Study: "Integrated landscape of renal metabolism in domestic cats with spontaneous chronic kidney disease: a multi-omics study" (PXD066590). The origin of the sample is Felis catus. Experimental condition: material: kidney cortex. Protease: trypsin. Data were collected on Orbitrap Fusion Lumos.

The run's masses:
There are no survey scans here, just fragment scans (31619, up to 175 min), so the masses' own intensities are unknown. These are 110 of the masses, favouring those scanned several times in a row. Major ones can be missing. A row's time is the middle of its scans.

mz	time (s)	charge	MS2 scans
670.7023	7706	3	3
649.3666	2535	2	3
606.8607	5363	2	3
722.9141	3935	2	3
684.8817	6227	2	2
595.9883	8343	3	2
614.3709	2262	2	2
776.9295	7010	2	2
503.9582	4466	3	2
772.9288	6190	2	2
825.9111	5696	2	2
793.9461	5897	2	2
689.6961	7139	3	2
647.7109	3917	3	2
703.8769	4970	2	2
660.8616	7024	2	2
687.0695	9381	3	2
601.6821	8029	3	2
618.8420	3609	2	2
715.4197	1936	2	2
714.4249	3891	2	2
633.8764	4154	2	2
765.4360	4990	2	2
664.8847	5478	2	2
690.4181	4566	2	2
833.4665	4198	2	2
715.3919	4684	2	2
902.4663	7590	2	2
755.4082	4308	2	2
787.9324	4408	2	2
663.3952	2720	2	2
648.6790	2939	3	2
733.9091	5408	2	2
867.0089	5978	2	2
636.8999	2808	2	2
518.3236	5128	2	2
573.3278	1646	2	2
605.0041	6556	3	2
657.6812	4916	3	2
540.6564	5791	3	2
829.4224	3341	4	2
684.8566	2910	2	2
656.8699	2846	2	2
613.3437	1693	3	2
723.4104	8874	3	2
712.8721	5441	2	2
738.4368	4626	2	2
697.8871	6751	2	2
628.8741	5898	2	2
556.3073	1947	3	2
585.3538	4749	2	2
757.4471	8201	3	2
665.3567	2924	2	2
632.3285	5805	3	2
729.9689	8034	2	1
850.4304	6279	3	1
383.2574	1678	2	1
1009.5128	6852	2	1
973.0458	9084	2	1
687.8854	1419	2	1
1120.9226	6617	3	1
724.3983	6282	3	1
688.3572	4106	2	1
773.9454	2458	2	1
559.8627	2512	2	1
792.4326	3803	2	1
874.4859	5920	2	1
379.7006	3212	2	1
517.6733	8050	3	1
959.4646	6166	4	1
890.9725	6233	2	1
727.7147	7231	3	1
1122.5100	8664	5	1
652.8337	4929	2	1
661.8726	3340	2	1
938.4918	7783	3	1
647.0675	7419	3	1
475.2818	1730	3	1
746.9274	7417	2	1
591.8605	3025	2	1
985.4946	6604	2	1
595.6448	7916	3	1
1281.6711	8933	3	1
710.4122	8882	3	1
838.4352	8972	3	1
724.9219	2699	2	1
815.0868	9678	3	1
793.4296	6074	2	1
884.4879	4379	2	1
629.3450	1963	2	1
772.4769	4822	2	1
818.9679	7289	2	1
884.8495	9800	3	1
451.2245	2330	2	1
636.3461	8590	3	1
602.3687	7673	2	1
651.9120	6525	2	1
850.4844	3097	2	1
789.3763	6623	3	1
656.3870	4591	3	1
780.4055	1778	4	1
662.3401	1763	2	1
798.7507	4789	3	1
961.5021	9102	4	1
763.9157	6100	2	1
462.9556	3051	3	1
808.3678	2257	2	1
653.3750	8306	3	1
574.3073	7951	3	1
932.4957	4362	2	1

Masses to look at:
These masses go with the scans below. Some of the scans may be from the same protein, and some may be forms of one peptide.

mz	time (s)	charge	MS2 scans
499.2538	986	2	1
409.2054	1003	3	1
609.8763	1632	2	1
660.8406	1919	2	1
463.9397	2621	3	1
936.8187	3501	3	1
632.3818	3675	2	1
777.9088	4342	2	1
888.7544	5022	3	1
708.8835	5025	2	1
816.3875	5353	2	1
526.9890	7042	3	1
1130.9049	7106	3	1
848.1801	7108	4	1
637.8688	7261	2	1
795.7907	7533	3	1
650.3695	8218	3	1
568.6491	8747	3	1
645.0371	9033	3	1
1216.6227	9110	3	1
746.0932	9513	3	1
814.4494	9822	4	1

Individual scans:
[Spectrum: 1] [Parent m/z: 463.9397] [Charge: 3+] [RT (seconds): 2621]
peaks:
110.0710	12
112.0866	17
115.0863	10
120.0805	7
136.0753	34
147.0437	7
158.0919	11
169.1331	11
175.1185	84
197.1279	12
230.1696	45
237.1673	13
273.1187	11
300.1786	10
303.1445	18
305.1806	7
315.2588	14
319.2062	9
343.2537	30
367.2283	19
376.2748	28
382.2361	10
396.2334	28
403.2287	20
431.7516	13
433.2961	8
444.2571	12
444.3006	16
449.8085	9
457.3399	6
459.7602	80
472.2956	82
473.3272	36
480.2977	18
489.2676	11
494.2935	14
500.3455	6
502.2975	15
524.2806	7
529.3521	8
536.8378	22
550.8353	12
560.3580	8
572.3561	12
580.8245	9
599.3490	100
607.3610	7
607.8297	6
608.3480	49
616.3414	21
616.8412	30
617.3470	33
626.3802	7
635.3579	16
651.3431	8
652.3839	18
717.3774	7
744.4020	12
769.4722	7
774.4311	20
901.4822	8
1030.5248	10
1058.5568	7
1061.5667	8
First choice: (tmt)-LEYRPVIDR - very strong, 99%
Marked peaks: 175.12 [y1 +R]; 403.23 [y3 +ID]; 502.30 [y4 +V]; 599.35 [y5 +P]; 300.18 [y5++]; 459.76 [y7++ +YR]; 524.28 [y8++ +E]; 343.25 [b1 +(tmt)-L]; 472.30 [b2 +E]; 635.36 [b3 +Y]; 396.23 [b4++ +R]; 494.29 [b6++ +PV]; 550.84 [b7++ +I]; 608.35 [b8++ +D]; 158.09 [y1-NH3]; 273.12 [y2-NH3]; 901.48 [y7-NH3]; 1030.52 [y8-NH3]; 617.35 [b3-H2O]; 774.43 [b4-NH3]; 315.26 [a1]; 444.30 [a2]; 607.36 [a3]; 169.13 [int. PV-CO]; 197.13 [int. PV]; 112.09 [imm(R-NH3)]; 136.08 [imm(Y)]; 230.17 [whole tag]

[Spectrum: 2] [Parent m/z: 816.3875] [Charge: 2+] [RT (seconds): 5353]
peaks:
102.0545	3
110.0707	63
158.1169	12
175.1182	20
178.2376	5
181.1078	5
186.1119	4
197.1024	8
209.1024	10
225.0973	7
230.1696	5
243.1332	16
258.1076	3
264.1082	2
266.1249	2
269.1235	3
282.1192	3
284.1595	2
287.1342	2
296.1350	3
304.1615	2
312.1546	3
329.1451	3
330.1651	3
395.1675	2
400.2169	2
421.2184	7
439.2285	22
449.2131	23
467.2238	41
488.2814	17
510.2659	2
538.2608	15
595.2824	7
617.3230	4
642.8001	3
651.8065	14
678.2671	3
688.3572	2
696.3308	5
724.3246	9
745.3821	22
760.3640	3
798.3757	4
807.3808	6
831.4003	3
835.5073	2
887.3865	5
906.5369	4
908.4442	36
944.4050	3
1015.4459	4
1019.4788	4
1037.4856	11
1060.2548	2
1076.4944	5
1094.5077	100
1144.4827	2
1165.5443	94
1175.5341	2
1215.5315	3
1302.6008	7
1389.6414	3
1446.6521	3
First choice: no peptide assigned

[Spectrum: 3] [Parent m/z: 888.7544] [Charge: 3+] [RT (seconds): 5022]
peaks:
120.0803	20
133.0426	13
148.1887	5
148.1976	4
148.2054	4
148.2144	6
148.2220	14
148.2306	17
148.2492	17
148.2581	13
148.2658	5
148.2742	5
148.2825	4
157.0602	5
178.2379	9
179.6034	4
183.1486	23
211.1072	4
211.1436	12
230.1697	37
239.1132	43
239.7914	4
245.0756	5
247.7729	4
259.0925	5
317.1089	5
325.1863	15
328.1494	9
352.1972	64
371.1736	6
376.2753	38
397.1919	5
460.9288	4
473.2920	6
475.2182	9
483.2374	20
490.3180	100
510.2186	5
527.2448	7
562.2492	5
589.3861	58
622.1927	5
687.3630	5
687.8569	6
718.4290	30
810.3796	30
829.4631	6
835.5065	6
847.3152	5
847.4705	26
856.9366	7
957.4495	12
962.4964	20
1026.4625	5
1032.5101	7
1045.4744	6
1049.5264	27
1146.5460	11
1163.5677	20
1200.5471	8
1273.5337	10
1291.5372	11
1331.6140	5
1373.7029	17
First choice: THIMPTEFSSC(cam)PLNSDEEVNK(tmt) - very strong, 99%
Marked peaks: 376.28 [y1 +K(tmt)]; 490.32 [y2 +N]; 589.39 [y3 +V]; 718.43 [y4 +E]; 847.47 [y5 +E]; 962.50 [y6 +D]; 1049.53 [y7 +S]; 1163.57 [y8 +N]; 1373.70 [y10 +PL]; 687.36 [y10++]; 239.11 [b2 +TH]; 352.20 [b3 +I]; 483.24 [b4 +M]; 810.38 [b7 +PTE]; 957.45 [b8 +F]; 1291.54 [b11 +SSC(cam)]; 473.29 [y2-NH3]; 829.46 [y5-H2O]; 1032.51 [y7-NH3]; 1146.55 [y8-NH3]; 1026.46 [b9-H2O]; 1273.53 [b11-H2O]; 183.15 [int. PL-CO]; 211.14 [int. PL]; 245.08 [int. DE]; 259.09 [int. EE]; 317.11 [int. NSD]; 325.19 [int. PLN]; 328.15 [int. PTE]; 371.17 [int. C(cam)PL]; 475.22 [int. PTEF]; 527.24 [int. PLNSD]; 562.25 [int. PTEFS]; 120.08 [imm(F)]; 133.04 [imm(C(cam))]; 230.17 [whole tag]

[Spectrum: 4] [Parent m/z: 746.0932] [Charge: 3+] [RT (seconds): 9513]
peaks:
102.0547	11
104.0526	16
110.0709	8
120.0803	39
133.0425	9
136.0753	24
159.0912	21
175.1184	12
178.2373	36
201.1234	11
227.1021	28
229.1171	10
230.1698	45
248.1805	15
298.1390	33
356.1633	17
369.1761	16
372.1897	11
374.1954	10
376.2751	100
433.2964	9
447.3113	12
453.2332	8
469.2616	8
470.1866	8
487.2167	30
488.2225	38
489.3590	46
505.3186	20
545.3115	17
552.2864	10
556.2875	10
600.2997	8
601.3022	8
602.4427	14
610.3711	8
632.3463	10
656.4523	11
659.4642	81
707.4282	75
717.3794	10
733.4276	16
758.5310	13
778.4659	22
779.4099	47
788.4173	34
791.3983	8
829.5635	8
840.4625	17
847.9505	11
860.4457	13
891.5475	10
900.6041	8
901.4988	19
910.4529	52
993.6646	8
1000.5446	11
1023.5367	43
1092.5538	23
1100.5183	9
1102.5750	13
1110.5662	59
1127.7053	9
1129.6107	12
First choice: (tmt)-SLDSFMLSPEAAVGLLK(tmt) - very strong, 99%
Marked peaks: 376.28 [y1 +K(tmt)]; 489.36 [y2 +L]; 602.44 [y3 +L]; 659.46 [y4 +G]; 758.53 [y5 +V]; 829.56 [y6 +A]; 900.60 [y7 +A]; 545.31 [b3 +(tmt)-SLD]; 632.35 [b4 +S]; 779.41 [b5 +F]; 910.45 [b6 +M]; 1023.54 [b7 +L]; 1110.57 [b8 +S]; 1092.55 [b8-H2O]; 201.12 [int. LS]; 227.10 [int. PE]; 229.12 [int. LD]; 298.14 [int. PEA]; 369.18 [int. PEAA]; 102.05 [imm(E)]; 104.05 [imm(M)]; 120.08 [imm(F)]; 230.17 [whole tag]

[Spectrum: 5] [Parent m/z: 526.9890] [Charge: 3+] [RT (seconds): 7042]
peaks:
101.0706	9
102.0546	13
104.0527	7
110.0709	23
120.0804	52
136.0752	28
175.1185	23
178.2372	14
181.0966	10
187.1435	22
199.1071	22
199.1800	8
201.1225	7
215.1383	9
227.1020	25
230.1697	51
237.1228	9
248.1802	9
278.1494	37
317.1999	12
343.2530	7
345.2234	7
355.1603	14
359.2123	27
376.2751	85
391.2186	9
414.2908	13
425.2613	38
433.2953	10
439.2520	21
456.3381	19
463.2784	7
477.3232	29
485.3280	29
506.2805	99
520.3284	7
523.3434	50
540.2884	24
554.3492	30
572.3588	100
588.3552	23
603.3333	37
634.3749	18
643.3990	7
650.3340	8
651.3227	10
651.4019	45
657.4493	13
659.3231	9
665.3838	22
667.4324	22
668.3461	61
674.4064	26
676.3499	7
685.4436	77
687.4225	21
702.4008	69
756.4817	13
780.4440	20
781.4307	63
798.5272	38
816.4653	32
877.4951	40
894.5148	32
First choice: (tmt)-ALASILLQDHIR - very strong, 99%
Marked peaks: 175.12 [y1 +R]; 425.26 [y3 +HI]; 540.29 [y4 +D]; 668.35 [y5 +Q]; 781.43 [y6 +L]; 391.22 [y6++]; 894.51 [y7 +L]; 414.29 [b2 +(tmt)-AL]; 485.33 [b3 +A]; 572.36 [b4 +S]; 685.44 [b5 +I]; 798.53 [b6 +L]; 650.33 [y5-H2O]; 651.32 [y5-NH3]; 877.50 [y7-NH3]; 439.25 [y7-NH3++]; 554.35 [b4-H2O]; 667.43 [b5-H2O]; 657.45 [a5]; 101.07 [imm(Q)]; 110.07 [imm(H)]; 230.17 [whole tag]
Likely also present: (tmt)-EFPVPEQFK(tmt) (3+, m/z 526.97): 376.28 [y1]; 506.28 [b2]; 523.34 [y2]; 603.33 [b3]; 651.40 [y3]; 702.40 [b4]; 780.44 [y4]

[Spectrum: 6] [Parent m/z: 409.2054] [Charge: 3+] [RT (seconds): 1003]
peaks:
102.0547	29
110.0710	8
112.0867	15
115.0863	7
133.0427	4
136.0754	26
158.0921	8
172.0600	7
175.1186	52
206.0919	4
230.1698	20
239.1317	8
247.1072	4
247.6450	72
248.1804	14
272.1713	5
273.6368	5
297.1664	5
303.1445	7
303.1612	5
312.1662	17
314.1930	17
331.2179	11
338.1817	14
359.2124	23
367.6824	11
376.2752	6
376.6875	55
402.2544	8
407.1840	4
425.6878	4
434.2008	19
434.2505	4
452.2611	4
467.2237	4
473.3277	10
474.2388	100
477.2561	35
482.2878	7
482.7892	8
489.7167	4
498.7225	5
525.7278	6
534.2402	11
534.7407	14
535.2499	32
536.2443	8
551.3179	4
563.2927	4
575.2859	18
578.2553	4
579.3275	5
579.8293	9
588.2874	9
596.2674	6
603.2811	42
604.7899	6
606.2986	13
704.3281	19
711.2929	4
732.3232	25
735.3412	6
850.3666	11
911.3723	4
First choice: (tmt)-EDEEYRR - very strong, 99%
Marked peaks: 175.12 [y1 +R]; 331.22 [y2 +R]; 247.65 [y3++ +Y]; 312.17 [y4++ +E]; 376.69 [y5++ +E]; 434.20 [y6++ +D]; 359.21 [b1 +(tmt)-E]; 474.24 [b2 +D]; 603.28 [b3 +E]; 732.32 [b4 +E]; 158.09 [y1-NH3]; 314.19 [y2-NH3]; 477.26 [y3-NH3]; 239.13 [y3-NH3++]; 606.30 [y4-NH3]; 303.16 [y4-H2O++]; 735.34 [y5-NH3]; 367.68 [y5-H2O++]; 850.37 [y6-NH3]; 425.69 [y6-NH3++]; 575.29 [a3]; 704.33 [a4]; 578.26 [int. EEYR]; 102.05 [imm(E)]; 112.09 [imm(R-NH3)]; 136.08 [imm(Y)]; 230.17 [whole tag]

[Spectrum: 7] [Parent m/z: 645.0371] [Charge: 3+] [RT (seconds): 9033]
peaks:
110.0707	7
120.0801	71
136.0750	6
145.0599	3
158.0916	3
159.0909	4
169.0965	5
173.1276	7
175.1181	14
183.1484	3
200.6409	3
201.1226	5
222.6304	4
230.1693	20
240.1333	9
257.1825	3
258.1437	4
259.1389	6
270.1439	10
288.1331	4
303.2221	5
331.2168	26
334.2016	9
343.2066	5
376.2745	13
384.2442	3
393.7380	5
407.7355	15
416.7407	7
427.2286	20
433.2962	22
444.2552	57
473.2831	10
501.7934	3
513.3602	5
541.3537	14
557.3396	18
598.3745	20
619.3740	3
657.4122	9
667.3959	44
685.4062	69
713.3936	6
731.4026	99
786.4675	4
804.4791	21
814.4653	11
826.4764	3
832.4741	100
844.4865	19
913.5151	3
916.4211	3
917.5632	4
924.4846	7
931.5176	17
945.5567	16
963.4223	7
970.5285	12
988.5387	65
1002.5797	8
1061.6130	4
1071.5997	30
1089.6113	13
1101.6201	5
First choice: (tmt)-TPIGSFLGSLSSLPATR - very strong, 99%
Marked peaks: 175.12 [y1 +R]; 444.26 [y4 +PAT]; 222.63 [y4++]; 557.34 [y5 +L]; 731.40 [y7 +SS]; 844.49 [y8 +L]; 931.52 [y9 +S]; 988.54 [y10 +G]; 1101.62 [y11 +L]; 331.22 [b1 +(tmt)-T]; 541.35 [b3 +PI]; 598.37 [b4 +G]; 685.41 [b5 +S]; 832.47 [b6 +F]; 945.56 [b7 +L]; 1002.58 [b8 +G]; 1089.61 [b9 +S]; 158.09 [y1-NH3]; 259.14 [y2-NH3]; 427.23 [y4-NH3]; 713.39 [y7-H2O]; 826.48 [y8-H2O]; 913.52 [y9-H2O]; 970.53 [y10-H2O]; 667.40 [b5-H2O]; 814.47 [b6-H2O]; 1071.60 [b9-H2O]; 303.22 [a1]; 513.36 [a3]; 657.41 [a5]; 804.48 [a6]; 917.56 [a7]; 1061.61 [a9]; 145.06 [int. GS]; 169.10 [int. PA]; 173.13 [int. SL-CO]; 201.12 [int. SL]; 240.13 [int. IGS-H2O]; 258.14 [int. IGS]; 270.14 [int. PAT]; 120.08 [imm(F)]; 230.17 [whole tag]

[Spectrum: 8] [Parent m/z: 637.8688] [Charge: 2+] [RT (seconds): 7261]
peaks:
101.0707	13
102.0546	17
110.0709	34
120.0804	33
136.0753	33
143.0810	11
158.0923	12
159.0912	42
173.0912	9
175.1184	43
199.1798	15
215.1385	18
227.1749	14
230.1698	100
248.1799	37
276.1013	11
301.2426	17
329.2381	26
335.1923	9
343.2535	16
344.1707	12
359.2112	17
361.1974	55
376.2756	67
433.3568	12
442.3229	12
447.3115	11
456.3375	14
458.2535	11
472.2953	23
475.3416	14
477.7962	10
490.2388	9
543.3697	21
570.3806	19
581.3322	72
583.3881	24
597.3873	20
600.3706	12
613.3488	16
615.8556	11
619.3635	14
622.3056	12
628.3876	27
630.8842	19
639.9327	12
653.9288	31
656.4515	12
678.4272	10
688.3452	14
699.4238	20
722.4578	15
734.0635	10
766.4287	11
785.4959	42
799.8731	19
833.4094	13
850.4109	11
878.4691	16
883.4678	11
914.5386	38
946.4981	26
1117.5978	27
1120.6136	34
First choice: (tmt)-VLTLEEWR - very strong, 99%
Marked peaks: 175.12 [y1 +R]; 361.20 [y2 +W]; 490.24 [y3 +E]; 833.41 [y6 +TLE]; 946.50 [y7 +L]; 329.24 [b1 +(tmt)-V]; 442.32 [b2 +L]; 543.37 [b3 +T]; 656.45 [b4 +L]; 785.50 [b5 +E]; 914.54 [b6 +E]; 158.09 [y1-NH3]; 344.17 [y2-NH3]; 301.24 [a1]; 102.05 [imm(E)]; 159.09 [imm(W)]; 230.17 [whole tag]

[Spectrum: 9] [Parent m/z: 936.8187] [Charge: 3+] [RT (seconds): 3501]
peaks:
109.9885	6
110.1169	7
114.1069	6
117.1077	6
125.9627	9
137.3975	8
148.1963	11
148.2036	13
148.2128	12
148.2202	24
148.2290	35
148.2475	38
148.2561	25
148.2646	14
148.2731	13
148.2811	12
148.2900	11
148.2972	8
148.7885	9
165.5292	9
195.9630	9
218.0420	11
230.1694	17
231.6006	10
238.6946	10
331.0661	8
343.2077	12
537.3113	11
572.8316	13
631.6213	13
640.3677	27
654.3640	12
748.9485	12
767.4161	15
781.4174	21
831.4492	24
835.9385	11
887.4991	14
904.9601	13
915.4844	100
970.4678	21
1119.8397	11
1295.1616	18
First choice: (tmt)-EEVK(tmt)EAYM(ox)GNVLQGGEGQAPAR via the M+1 peak - weak, 60%; or none of these - weak, 40%
Marked peaks: 343.21 [y3 +PAR]; 970.47 [y10]; 537.31 [b5++]; 572.83 [b6++ +A]; 654.36 [b7++ +Y]; 230.17 [whole tag]

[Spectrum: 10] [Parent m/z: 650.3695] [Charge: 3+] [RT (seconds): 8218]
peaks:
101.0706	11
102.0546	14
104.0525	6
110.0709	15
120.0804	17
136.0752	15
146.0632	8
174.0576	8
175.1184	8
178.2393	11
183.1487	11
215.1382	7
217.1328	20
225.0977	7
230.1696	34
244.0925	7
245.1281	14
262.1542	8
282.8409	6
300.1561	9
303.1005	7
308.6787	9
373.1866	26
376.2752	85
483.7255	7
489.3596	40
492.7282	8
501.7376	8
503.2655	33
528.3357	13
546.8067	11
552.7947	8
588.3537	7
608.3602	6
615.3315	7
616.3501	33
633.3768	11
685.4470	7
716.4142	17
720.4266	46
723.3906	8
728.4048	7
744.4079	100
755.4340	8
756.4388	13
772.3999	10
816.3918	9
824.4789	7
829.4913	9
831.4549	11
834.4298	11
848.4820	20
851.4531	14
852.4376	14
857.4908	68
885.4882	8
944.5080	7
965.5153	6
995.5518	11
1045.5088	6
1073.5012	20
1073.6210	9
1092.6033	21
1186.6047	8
First choice: (tmt)-GSELQLPFQAC(cam)LK(tmt) - very strong, 99%
Marked peaks: 376.28 [y1 +K(tmt)]; 489.36 [y2 +L]; 720.43 [y4 +AC(cam)]; 848.48 [y5 +Q]; 995.55 [y6 +F]; 1092.60 [y7 +P]; 546.81 [y7++]; 503.27 [b3 +(tmt)-GSE]; 616.35 [b4 +L]; 744.41 [b5 +Q]; 857.49 [b6 +L]; 831.45 [y5-NH3]; 588.35 [a4]; 716.41 [a5]; 829.49 [a6]; 217.13 [int. PF-CO]; 245.13 [int. PF]; 373.19 [int. PFQ]; 101.07 [imm(Q)]; 102.05 [imm(E)]; 120.08 [imm(F)]; 230.17 [whole tag]

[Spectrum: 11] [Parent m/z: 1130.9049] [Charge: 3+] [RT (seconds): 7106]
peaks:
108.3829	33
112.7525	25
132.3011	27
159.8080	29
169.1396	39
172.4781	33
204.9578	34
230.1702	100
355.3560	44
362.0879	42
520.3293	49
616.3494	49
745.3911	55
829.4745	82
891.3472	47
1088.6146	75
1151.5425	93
First choice: (tmt)-GEVTEMFSYEESNPK(tmt)DPAAVTEGSK(tmt) via the M+1 peak - weak, 60%; or none of these - weak, 40%
Marked peaks: 520.33 [y3 +GSK(tmt)]; 1088.61 [y9]; 829.47 [y12++ +PK(tmt)D]; 616.35 [b4]; 745.39 [b5 +E]; 1151.54 [b16++]; 230.17 [whole tag]

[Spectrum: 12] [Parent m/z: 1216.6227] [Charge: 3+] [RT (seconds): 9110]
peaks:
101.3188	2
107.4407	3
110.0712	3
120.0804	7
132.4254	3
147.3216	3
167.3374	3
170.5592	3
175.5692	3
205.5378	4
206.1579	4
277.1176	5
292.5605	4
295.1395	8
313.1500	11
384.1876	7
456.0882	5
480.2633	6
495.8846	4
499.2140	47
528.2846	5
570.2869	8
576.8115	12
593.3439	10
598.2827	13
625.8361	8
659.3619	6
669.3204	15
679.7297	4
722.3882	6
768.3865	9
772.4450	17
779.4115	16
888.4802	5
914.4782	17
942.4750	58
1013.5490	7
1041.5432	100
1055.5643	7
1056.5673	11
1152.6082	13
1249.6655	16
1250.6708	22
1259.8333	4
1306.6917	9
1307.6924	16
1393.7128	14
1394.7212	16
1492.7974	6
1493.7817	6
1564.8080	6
First choice: (tmt)-SYIEGYVPSQADVAVFEAVSGPPPADLYHALR - strong, 90%
Marked peaks: 659.36 [y5]; 772.45 [y6 +L]; 1055.56 [y9 +PAD]; 528.28 [y9++]; 1152.61 [y10 +P]; 576.81 [y10++]; 1249.67 [y11 +P]; 1306.69 [y12 +G]; 1393.71 [y13 +S]; 1492.80 [y14 +V]; 480.26 [b2 +(tmt)-SY]; 593.34 [b3 +I]; 722.39 [b4 +E]; 779.41 [b5 +G]; 942.48 [b6 +Y]; 1041.54 [b7 +V]; 914.48 [a6]; 1013.55 [a7]; 277.12 [int. FE]; 295.14 [int. PSQ-H2O]; 313.15 [int. PSQ]; 384.19 [int. PSQA]; 499.21 [int. PSQAD]; 598.28 [int. PSQADV]; 110.07 [imm(H)]; 120.08 [imm(F)]; 1250.67 [y11 M+1]; 1394.72 [y13 M+1]

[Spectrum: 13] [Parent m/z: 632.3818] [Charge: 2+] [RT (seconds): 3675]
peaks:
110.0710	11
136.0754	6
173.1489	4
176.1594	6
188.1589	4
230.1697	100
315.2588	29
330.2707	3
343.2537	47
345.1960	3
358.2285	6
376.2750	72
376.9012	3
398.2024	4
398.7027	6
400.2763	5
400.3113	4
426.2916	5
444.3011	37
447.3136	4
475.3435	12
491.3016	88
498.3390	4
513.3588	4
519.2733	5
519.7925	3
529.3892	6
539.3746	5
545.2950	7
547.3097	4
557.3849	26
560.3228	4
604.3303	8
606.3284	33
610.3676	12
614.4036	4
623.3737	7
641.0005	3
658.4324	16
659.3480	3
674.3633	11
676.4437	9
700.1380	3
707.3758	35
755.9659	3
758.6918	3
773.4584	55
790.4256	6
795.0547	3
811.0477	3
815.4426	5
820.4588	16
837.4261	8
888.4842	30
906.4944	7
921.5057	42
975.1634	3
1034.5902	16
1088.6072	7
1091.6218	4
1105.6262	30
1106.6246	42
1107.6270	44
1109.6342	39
First choice: unknown

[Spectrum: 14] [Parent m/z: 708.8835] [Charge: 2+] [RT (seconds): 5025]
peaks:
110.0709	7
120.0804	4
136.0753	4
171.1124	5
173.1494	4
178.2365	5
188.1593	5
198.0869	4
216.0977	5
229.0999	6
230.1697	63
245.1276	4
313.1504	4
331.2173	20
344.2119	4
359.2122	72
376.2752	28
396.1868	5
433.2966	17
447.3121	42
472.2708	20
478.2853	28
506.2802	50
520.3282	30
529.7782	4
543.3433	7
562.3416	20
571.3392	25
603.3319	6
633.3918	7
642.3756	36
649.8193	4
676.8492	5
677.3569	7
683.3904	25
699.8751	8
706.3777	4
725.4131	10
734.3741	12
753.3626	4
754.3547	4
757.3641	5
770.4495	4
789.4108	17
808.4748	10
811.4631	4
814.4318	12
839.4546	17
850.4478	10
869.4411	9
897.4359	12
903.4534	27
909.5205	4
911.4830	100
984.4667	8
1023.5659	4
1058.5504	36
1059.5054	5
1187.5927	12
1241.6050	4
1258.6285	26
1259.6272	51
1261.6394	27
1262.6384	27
First choice: (tmt)-EFPMYSGK(tmt) - very strong, 99%
Marked peaks: 376.28 [y1 +K(tmt)]; 433.30 [y2 +G]; 520.33 [y3 +S]; 683.39 [y4 +Y]; 814.43 [y5 +M]; 911.48 [y6 +P]; 1058.55 [y7 +F]; 529.78 [y7++]; 359.21 [b1 +(tmt)-E]; 506.28 [b2 +F]; 603.33 [b3 +P]; 734.37 [b4 +M]; 897.44 [b5 +Y]; 984.47 [b6 +S]; 331.22 [a1]; 478.29 [a2]; 706.38 [a4]; 869.44 [a5]; 699.88 [precursor-H2O++]; 229.10 [int. PM]; 245.13 [int. FP]; 120.08 [imm(F)]; 136.08 [imm(Y)]; 230.17 [whole tag]

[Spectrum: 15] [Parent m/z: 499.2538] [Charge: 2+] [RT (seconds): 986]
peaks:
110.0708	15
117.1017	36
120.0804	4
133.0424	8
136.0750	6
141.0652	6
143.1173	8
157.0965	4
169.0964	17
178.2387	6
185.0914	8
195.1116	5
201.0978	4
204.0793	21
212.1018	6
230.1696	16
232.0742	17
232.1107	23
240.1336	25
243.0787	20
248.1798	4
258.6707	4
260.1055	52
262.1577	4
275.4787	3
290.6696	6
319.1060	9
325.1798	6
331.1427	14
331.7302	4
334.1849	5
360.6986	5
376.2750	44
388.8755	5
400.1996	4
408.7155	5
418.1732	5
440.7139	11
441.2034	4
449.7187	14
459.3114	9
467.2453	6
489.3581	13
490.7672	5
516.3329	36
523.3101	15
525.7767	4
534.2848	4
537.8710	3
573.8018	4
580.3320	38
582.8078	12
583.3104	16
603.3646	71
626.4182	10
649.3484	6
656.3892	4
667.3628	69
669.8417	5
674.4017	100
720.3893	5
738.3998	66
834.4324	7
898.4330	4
First choice: VC(cam)ASGM(ox)K(tmt) - very strong, 99%
Marked peaks: 376.28 [y1 +K(tmt)]; 523.31 [y2 +M(ox)]; 580.33 [y3 +G]; 667.36 [y4 +S]; 334.18 [y4++]; 738.40 [y5 +A]; 898.43 [y6 +C(cam)]; 449.72 [y6++]; 260.11 [b2 +VC(cam)]; 331.14 [b3 +A]; 418.17 [b4 +S]; 459.31 [y2-CH4SO]; 516.33 [y3-CH4SO]; 603.36 [y4-CH4SO]; 649.35 [y4-H2O]; 325.18 [y4-H2O++]; 674.40 [y5-CH4SO]; 720.39 [y5-H2O]; 360.70 [y5-H2O++]; 834.43 [y6-CH4SO]; 440.71 [y6-H2O++]; 441.20 [y6-NH3++]; 232.11 [a2]; 319.11 [int. C(cam)AS]; 133.04 [imm(C(cam))]; 230.17 [whole tag]

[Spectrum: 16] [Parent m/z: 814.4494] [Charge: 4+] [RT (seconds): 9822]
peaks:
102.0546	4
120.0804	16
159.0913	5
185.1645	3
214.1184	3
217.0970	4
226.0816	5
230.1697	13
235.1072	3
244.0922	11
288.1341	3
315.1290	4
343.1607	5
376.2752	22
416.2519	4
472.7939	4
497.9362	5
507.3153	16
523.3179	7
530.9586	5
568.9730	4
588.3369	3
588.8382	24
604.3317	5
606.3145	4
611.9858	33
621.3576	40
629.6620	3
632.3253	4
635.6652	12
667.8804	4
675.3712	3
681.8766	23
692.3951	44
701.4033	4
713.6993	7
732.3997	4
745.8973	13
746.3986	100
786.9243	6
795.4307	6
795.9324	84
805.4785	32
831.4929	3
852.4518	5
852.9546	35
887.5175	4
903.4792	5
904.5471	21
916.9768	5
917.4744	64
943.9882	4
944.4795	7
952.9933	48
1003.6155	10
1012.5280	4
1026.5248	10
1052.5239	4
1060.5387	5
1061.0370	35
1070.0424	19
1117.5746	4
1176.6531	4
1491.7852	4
First choice: (tmt)-K(tmt)EDITMWEVNEAFSLVVLANMK(tmt) - very strong, 99%
Marked peaks: 376.28 [y1 +K(tmt)]; 507.32 [y2 +M]; 621.36 [y3 +N]; 692.40 [y4 +A]; 805.48 [y5 +L]; 904.55 [y6 +V]; 1003.62 [y7 +V]; 831.49 [b3 +(tmt)-K(tmt)ED]; 416.25 [b3++]; 472.79 [b4++ +I]; 523.32 [b5++ +T]; 588.84 [b6++ +M]; 681.88 [b7++ +W]; 1491.79 [b8 +E]; 746.40 [b8++]; 795.93 [b9++ +V]; 852.95 [b10++ +N]; 917.47 [b11++ +E]; 952.99 [b12++ +A]; 1026.52 [b13++ +F]; 1070.04 [b14++ +S]; 604.33 [y3-NH3]; 675.37 [y4-NH3]; 887.52 [y6-NH3]; 786.92 [b9-H2O++]; 943.99 [b12-H2O++]; 944.48 [b12-NH3++]; 1061.04 [b14-H2O++]; 1117.57 [b15-H2O++]; 214.12 [int. VN]; 217.10 [int. FS-H2O]; 226.08 [int. NE-H2O]; 235.11 [int. FS]; 244.09 [int. NE]; 315.13 [int. NEA]; 343.16 [int. EVN]; 102.05 [imm(E)]; 120.08 [imm(F)]; 159.09 [imm(W)]; 230.17 [whole tag]

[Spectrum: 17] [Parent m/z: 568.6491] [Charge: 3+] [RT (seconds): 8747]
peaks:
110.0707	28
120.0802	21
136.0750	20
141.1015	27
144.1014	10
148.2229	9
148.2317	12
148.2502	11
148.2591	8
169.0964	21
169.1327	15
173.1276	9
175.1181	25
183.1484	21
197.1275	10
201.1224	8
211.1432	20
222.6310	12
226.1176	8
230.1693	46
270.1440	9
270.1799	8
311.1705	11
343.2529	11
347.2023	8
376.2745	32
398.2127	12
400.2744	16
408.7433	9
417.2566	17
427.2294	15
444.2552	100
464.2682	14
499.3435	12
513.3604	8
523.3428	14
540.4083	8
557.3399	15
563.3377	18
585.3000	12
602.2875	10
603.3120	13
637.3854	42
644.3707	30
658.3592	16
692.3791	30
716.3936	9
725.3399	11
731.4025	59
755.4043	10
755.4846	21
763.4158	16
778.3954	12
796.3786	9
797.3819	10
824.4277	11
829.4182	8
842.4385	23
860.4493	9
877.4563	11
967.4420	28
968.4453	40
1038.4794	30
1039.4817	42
Against scan 7, the neutral mass is about 229.16 Da lighter. Recurring here: that scan's y1, y4, y4++, y5 and y7. Shifted by that mass: scan 7's b6 to 603.31, b7 to 716.39, b9 to 860.45.
First choice: TPIGSFLGSLSSLPATR - very strong, 99%
Marked peaks: 175.12 [y1 +R]; 347.20 [y3 +AT]; 444.26 [y4 +P]; 222.63 [y4++]; 557.34 [y5 +L]; 644.37 [y6 +S]; 731.40 [y7 +S]; 603.31 [b6]; 716.39 [b7 +L]; 860.45 [b9 +GS]; 427.23 [y4-NH3]; 585.30 [b6-H2O]; 755.40 [b8-H2O]; 842.44 [b9-H2O]; 270.14 [int. PAT]; 120.08 [imm(F)]

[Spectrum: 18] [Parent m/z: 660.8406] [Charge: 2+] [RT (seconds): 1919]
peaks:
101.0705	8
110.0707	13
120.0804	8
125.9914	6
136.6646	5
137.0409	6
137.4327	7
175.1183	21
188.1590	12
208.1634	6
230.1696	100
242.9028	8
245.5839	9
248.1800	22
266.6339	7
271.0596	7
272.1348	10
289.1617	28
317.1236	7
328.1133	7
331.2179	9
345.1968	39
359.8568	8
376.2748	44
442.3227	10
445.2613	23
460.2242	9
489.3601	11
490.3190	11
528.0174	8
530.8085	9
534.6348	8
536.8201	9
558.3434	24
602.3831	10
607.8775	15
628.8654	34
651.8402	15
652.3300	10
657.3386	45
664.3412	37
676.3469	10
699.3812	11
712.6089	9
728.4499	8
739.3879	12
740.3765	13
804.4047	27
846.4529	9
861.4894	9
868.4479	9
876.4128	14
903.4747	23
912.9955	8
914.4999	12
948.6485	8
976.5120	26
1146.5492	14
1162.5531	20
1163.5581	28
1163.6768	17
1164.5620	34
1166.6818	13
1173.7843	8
First choice: (tmt)-TNPDFVENR - very strong, 99%
Marked peaks: 175.12 [y1 +R]; 289.16 [y2 +N]; 664.34 [y5 +FVE]; 876.41 [y7 +PD]; 331.22 [b1 +(tmt)-T]; 445.26 [b2 +N]; 657.34 [b4 +PD]; 804.40 [b5 +F]; 903.47 [b6 +V]; 1146.55 [b8 +EN]; 272.13 [y2-NH3]; 651.84 [precursor-H2O++]; 652.33 [precursor-NH3++]; 120.08 [imm(F)]; 230.17 [whole tag]

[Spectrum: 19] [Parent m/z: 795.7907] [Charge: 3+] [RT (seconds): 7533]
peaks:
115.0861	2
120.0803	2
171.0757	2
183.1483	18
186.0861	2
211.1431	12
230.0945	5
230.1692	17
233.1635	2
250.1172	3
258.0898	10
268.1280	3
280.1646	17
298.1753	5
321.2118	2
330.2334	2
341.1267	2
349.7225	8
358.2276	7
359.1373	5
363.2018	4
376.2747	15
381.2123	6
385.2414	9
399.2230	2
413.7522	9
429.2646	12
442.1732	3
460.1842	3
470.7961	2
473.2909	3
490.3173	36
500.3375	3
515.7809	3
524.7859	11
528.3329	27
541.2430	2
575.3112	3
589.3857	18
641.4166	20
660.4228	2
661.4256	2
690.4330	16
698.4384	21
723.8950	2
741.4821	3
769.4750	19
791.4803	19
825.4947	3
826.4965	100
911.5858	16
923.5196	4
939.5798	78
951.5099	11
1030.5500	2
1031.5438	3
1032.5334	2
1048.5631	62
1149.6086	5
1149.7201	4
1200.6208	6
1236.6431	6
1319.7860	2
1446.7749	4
First choice: (tmt)-QAVLGAGLPLSTPC(cam)TTVNK(tmt) - very strong, 99%
Marked peaks: 376.27 [y1 +K(tmt)]; 490.32 [y2 +N]; 589.39 [y3 +V]; 690.43 [y4 +T]; 791.48 [y5 +T]; 951.51 [y6 +C(cam)]; 1048.56 [y7 +P]; 524.79 [y7++]; 1149.61 [y8 +T]; 575.31 [y8++]; 1236.64 [y9 +S]; 1446.77 [y11 +PL]; 723.90 [y11++]; 358.23 [b1 +(tmt)-Q]; 429.26 [b2 +A]; 528.33 [b3 +V]; 641.42 [b4 +L]; 698.44 [b5 +G]; 769.48 [b6 +A]; 826.50 [b7 +G]; 939.58 [b8 +L]; 1149.72 [b10 +PL]; 473.29 [y2-NH3]; 1030.55 [y7-H2O]; 1031.54 [y7-NH3]; 515.78 [y7-H2O++]; 1319.79 [b12-H2O]; 330.23 [a1]; 500.34 [a3]; 741.48 [a6]; 911.59 [a8]; 183.15 [int. LP-CO]; 186.09 [int. GAG]; 211.14 [int. LP]; 230.09 [int. PC(cam)-CO]; 258.09 [int. PC(cam)]; 280.16 [int. PLS-H2O]; 298.18 [int. PLS]; 341.13 [int. TPC(cam)-H2O]; 359.14 [int. TPC(cam)]; 399.22 [int. PLST]; 460.18 [int. TPC(cam)T]; 230.17 [whole tag]

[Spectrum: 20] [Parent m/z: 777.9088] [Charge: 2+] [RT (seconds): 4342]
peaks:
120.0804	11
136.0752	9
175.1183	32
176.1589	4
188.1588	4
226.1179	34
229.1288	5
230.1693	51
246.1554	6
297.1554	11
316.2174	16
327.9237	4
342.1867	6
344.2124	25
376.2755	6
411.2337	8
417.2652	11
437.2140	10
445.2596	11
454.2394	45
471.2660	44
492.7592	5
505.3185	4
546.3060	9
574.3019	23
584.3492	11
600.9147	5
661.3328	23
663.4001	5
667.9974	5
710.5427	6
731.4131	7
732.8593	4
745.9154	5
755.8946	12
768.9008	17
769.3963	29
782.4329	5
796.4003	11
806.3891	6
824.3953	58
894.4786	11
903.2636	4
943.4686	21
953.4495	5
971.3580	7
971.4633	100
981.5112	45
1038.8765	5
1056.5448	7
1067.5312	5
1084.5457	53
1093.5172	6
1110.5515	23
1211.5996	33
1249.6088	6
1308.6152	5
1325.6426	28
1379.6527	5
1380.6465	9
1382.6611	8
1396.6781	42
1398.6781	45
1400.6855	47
First choice: (tmt)-NTESYFIPQAR - very strong, 99%
Marked peaks: 175.12 [y1 +R]; 246.16 [y2 +A]; 471.27 [y4 +PQ]; 584.35 [y5 +I]; 731.41 [y6 +F]; 894.48 [y7 +Y]; 981.51 [y8 +S]; 1110.55 [y9 +E]; 1211.60 [y10 +T]; 344.21 [b1 +(tmt)-N]; 445.26 [b2 +T]; 574.30 [b3 +E]; 661.33 [b4 +S]; 824.40 [b5 +Y]; 971.46 [b6 +F]; 1084.55 [b7 +I]; 229.13 [y2-NH3]; 454.24 [y4-NH3]; 1093.52 [y9-NH3]; 806.39 [b5-H2O]; 953.45 [b6-H2O]; 316.22 [a1]; 417.27 [a2]; 546.31 [a3]; 796.40 [a5]; 943.47 [a6]; 1056.54 [a7]; 768.90 [precursor-H2O++]; 769.40 [precursor-NH3++]; 226.12 [int. PQ]; 297.16 [int. PQA]; 120.08 [imm(F)]; 136.08 [imm(Y)]; 230.17 [whole tag]

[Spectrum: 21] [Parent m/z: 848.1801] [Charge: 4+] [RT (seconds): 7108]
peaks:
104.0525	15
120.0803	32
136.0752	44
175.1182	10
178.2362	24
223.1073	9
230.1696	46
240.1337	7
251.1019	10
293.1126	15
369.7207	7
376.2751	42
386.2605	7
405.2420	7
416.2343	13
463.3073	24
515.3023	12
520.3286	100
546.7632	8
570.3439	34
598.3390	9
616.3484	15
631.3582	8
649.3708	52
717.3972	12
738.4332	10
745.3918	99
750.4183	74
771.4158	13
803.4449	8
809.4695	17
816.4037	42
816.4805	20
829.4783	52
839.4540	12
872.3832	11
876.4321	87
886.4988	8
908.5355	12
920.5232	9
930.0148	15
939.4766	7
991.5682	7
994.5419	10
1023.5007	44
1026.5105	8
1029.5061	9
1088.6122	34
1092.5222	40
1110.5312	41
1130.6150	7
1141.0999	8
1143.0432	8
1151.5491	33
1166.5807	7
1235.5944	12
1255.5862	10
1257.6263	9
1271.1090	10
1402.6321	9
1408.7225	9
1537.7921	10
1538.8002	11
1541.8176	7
First choice: (tmt)-GEVTEMFSYEESNPK(tmt)DPAAVTEGSK(tmt) - very strong, 99%
Marked peaks: 376.28 [y1 +K(tmt)]; 463.31 [y2 +S]; 520.33 [y3 +G]; 649.37 [y4 +E]; 750.42 [y5 +T]; 920.52 [y7 +AV]; 991.57 [y8 +A]; 1088.61 [y9 +P]; 829.48 [y12++ +PK(tmt)D]; 886.50 [y13++ +N]; 930.01 [y14++ +S]; 994.54 [y15++ +E]; 416.23 [b2 +(tmt)-GE]; 515.30 [b3 +V]; 616.35 [b4 +T]; 745.39 [b5 +E]; 876.43 [b6 +M]; 1023.50 [b7 +F]; 1110.53 [b8 +S]; 1402.63 [b10 +YE]; 1151.55 [b16++]; 1235.59 [b18++ +PA]; 1271.11 [b19++ +A]; 631.36 [y4-H2O]; 598.34 [b4-H2O]; 1092.52 [b8-H2O]; 1255.59 [b9-H2O]; 1143.04 [b16-NH3++]; 717.40 [a5]; 223.11 [int. SY-CO]; 240.13 [int. PAA]; 251.10 [int. SY]; 293.11 [int. YE]; 570.34 [int. PK(tmt)D]; 738.43 [int. PK(tmt)DPA]; 809.47 [int. PK(tmt)DPAA]; 104.05 [imm(M)]; 120.08 [imm(F)]; 136.08 [imm(Y)]; 230.17 [whole tag]

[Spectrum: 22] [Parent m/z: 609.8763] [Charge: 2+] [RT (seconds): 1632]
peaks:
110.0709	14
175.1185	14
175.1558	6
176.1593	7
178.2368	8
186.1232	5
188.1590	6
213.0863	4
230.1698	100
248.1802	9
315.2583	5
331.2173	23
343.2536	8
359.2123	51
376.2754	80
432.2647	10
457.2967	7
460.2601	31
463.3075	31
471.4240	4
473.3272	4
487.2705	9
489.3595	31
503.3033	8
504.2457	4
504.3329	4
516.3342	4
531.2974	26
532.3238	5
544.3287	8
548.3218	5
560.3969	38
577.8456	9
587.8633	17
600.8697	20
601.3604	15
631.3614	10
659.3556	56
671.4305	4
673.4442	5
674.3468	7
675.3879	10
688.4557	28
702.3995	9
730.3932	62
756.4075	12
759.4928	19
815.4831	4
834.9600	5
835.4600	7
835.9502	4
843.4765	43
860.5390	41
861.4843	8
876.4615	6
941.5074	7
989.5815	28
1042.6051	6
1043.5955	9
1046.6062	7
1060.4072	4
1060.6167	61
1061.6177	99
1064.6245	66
First choice: (tmt)-ETAQALK(tmt) - moderate, 80%; or (tmt)-ETAQAIK(tmt) - very weak, 15%
I/L variants: identical fragment masses.
Marked peaks (best match): 376.28 [y1 +K(tmt)]; 489.36 [y2 +L]; 560.40 [y3 +A]; 688.46 [y4 +Q]; 759.49 [y5 +A]; 860.54 [y6 +T]; 359.21 [b1 +(tmt)-E]; 460.26 [b2 +T]; 531.30 [b3 +A]; 659.36 [b4 +Q]; 730.39 [b5 +A]; 843.48 [b6 +L]; 671.43 [y4-NH3]; 331.22 [a1]; 432.26 [a2]; 503.30 [a3]; 631.36 [a4]; 702.40 [a5]; 815.48 [a6]; 600.87 [precursor-H2O++]; 601.36 [precursor-NH3++]; 230.17 [whole tag]

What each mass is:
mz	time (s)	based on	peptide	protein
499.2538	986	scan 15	VC(cam)ASGM(ox)K(tmt)	ACAT1
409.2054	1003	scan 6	(tmt)-EDEEYRR	ACAT1
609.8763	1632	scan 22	(tmt)-ETAQALK(tmt) (I or L uncertain)	TLN2
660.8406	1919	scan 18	(tmt)-TNPDFVENR	PECAM1
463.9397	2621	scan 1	(tmt)-LEYRPVIDR	SDHA
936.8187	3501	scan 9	(tmt)-EEVK(tmt)EAYM(ox)GNVLQGGEGQAPAR via the M+1 peak (uncertain)	ACAT1, if the peptide is right
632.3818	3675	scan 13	not assigned	-
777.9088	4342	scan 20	(tmt)-NTESYFIPQAR	PECAM1
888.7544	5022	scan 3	THIMPTEFSSC(cam)PLNSDEEVNK(tmt)	CD1H11orf54
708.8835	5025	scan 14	(tmt)-EFPMYSGK(tmt)	RETSAT
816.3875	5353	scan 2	not assigned	-
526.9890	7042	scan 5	(tmt)-ALASILLQDHIR	ATL3
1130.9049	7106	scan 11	(tmt)-GEVTEMFSYEESNPK(tmt)DPAAVTEGSK(tmt) via the M+1 peak (uncertain)	HM13, if the peptide is right
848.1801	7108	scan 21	(tmt)-GEVTEMFSYEESNPK(tmt)DPAAVTEGSK(tmt)	HM13
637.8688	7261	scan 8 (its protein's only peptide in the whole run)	(tmt)-VLTLEEWR	TPMT (rests on one peptide)
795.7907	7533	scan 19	(tmt)-QAVLGAGLPLSTPC(cam)TTVNK(tmt)	ACAT1
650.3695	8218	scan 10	(tmt)-GSELQLPFQAC(cam)LK(tmt)	PRPF8
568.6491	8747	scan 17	TPIGSFLGSLSSLPATR	ACAT1
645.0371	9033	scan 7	(tmt)-TPIGSFLGSLSSLPATR	ACAT1
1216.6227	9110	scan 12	(tmt)-SYIEGYVPSQADVAVFEAVSGPPPADLYHALR	EEF1B2
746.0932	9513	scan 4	(tmt)-SLDSFMLSPEAAVGLLK(tmt)	TNPO3
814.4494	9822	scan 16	(tmt)-K(tmt)EDITMWEVNEAFSLVVLANMK(tmt)	ACAT1

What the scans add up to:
- Scans 6, 7, 15, 16, 17 and 19: 5 peptides of Acetyl-CoA acetyltransferase, mitochondrial (ACAT1, A0ABI7XE45). These scans cover residues 50-66, 106-131, 252-258 and 344-365 of its 427 residues. Scan 9 may belong here too.
- Scans 18 and 20: 2 peptides of Platelet endothelial cell adhesion molecule (PECAM1, A0ABI7ZV61). These scans cover residues 90-100 and 745-753 of its 764 residues.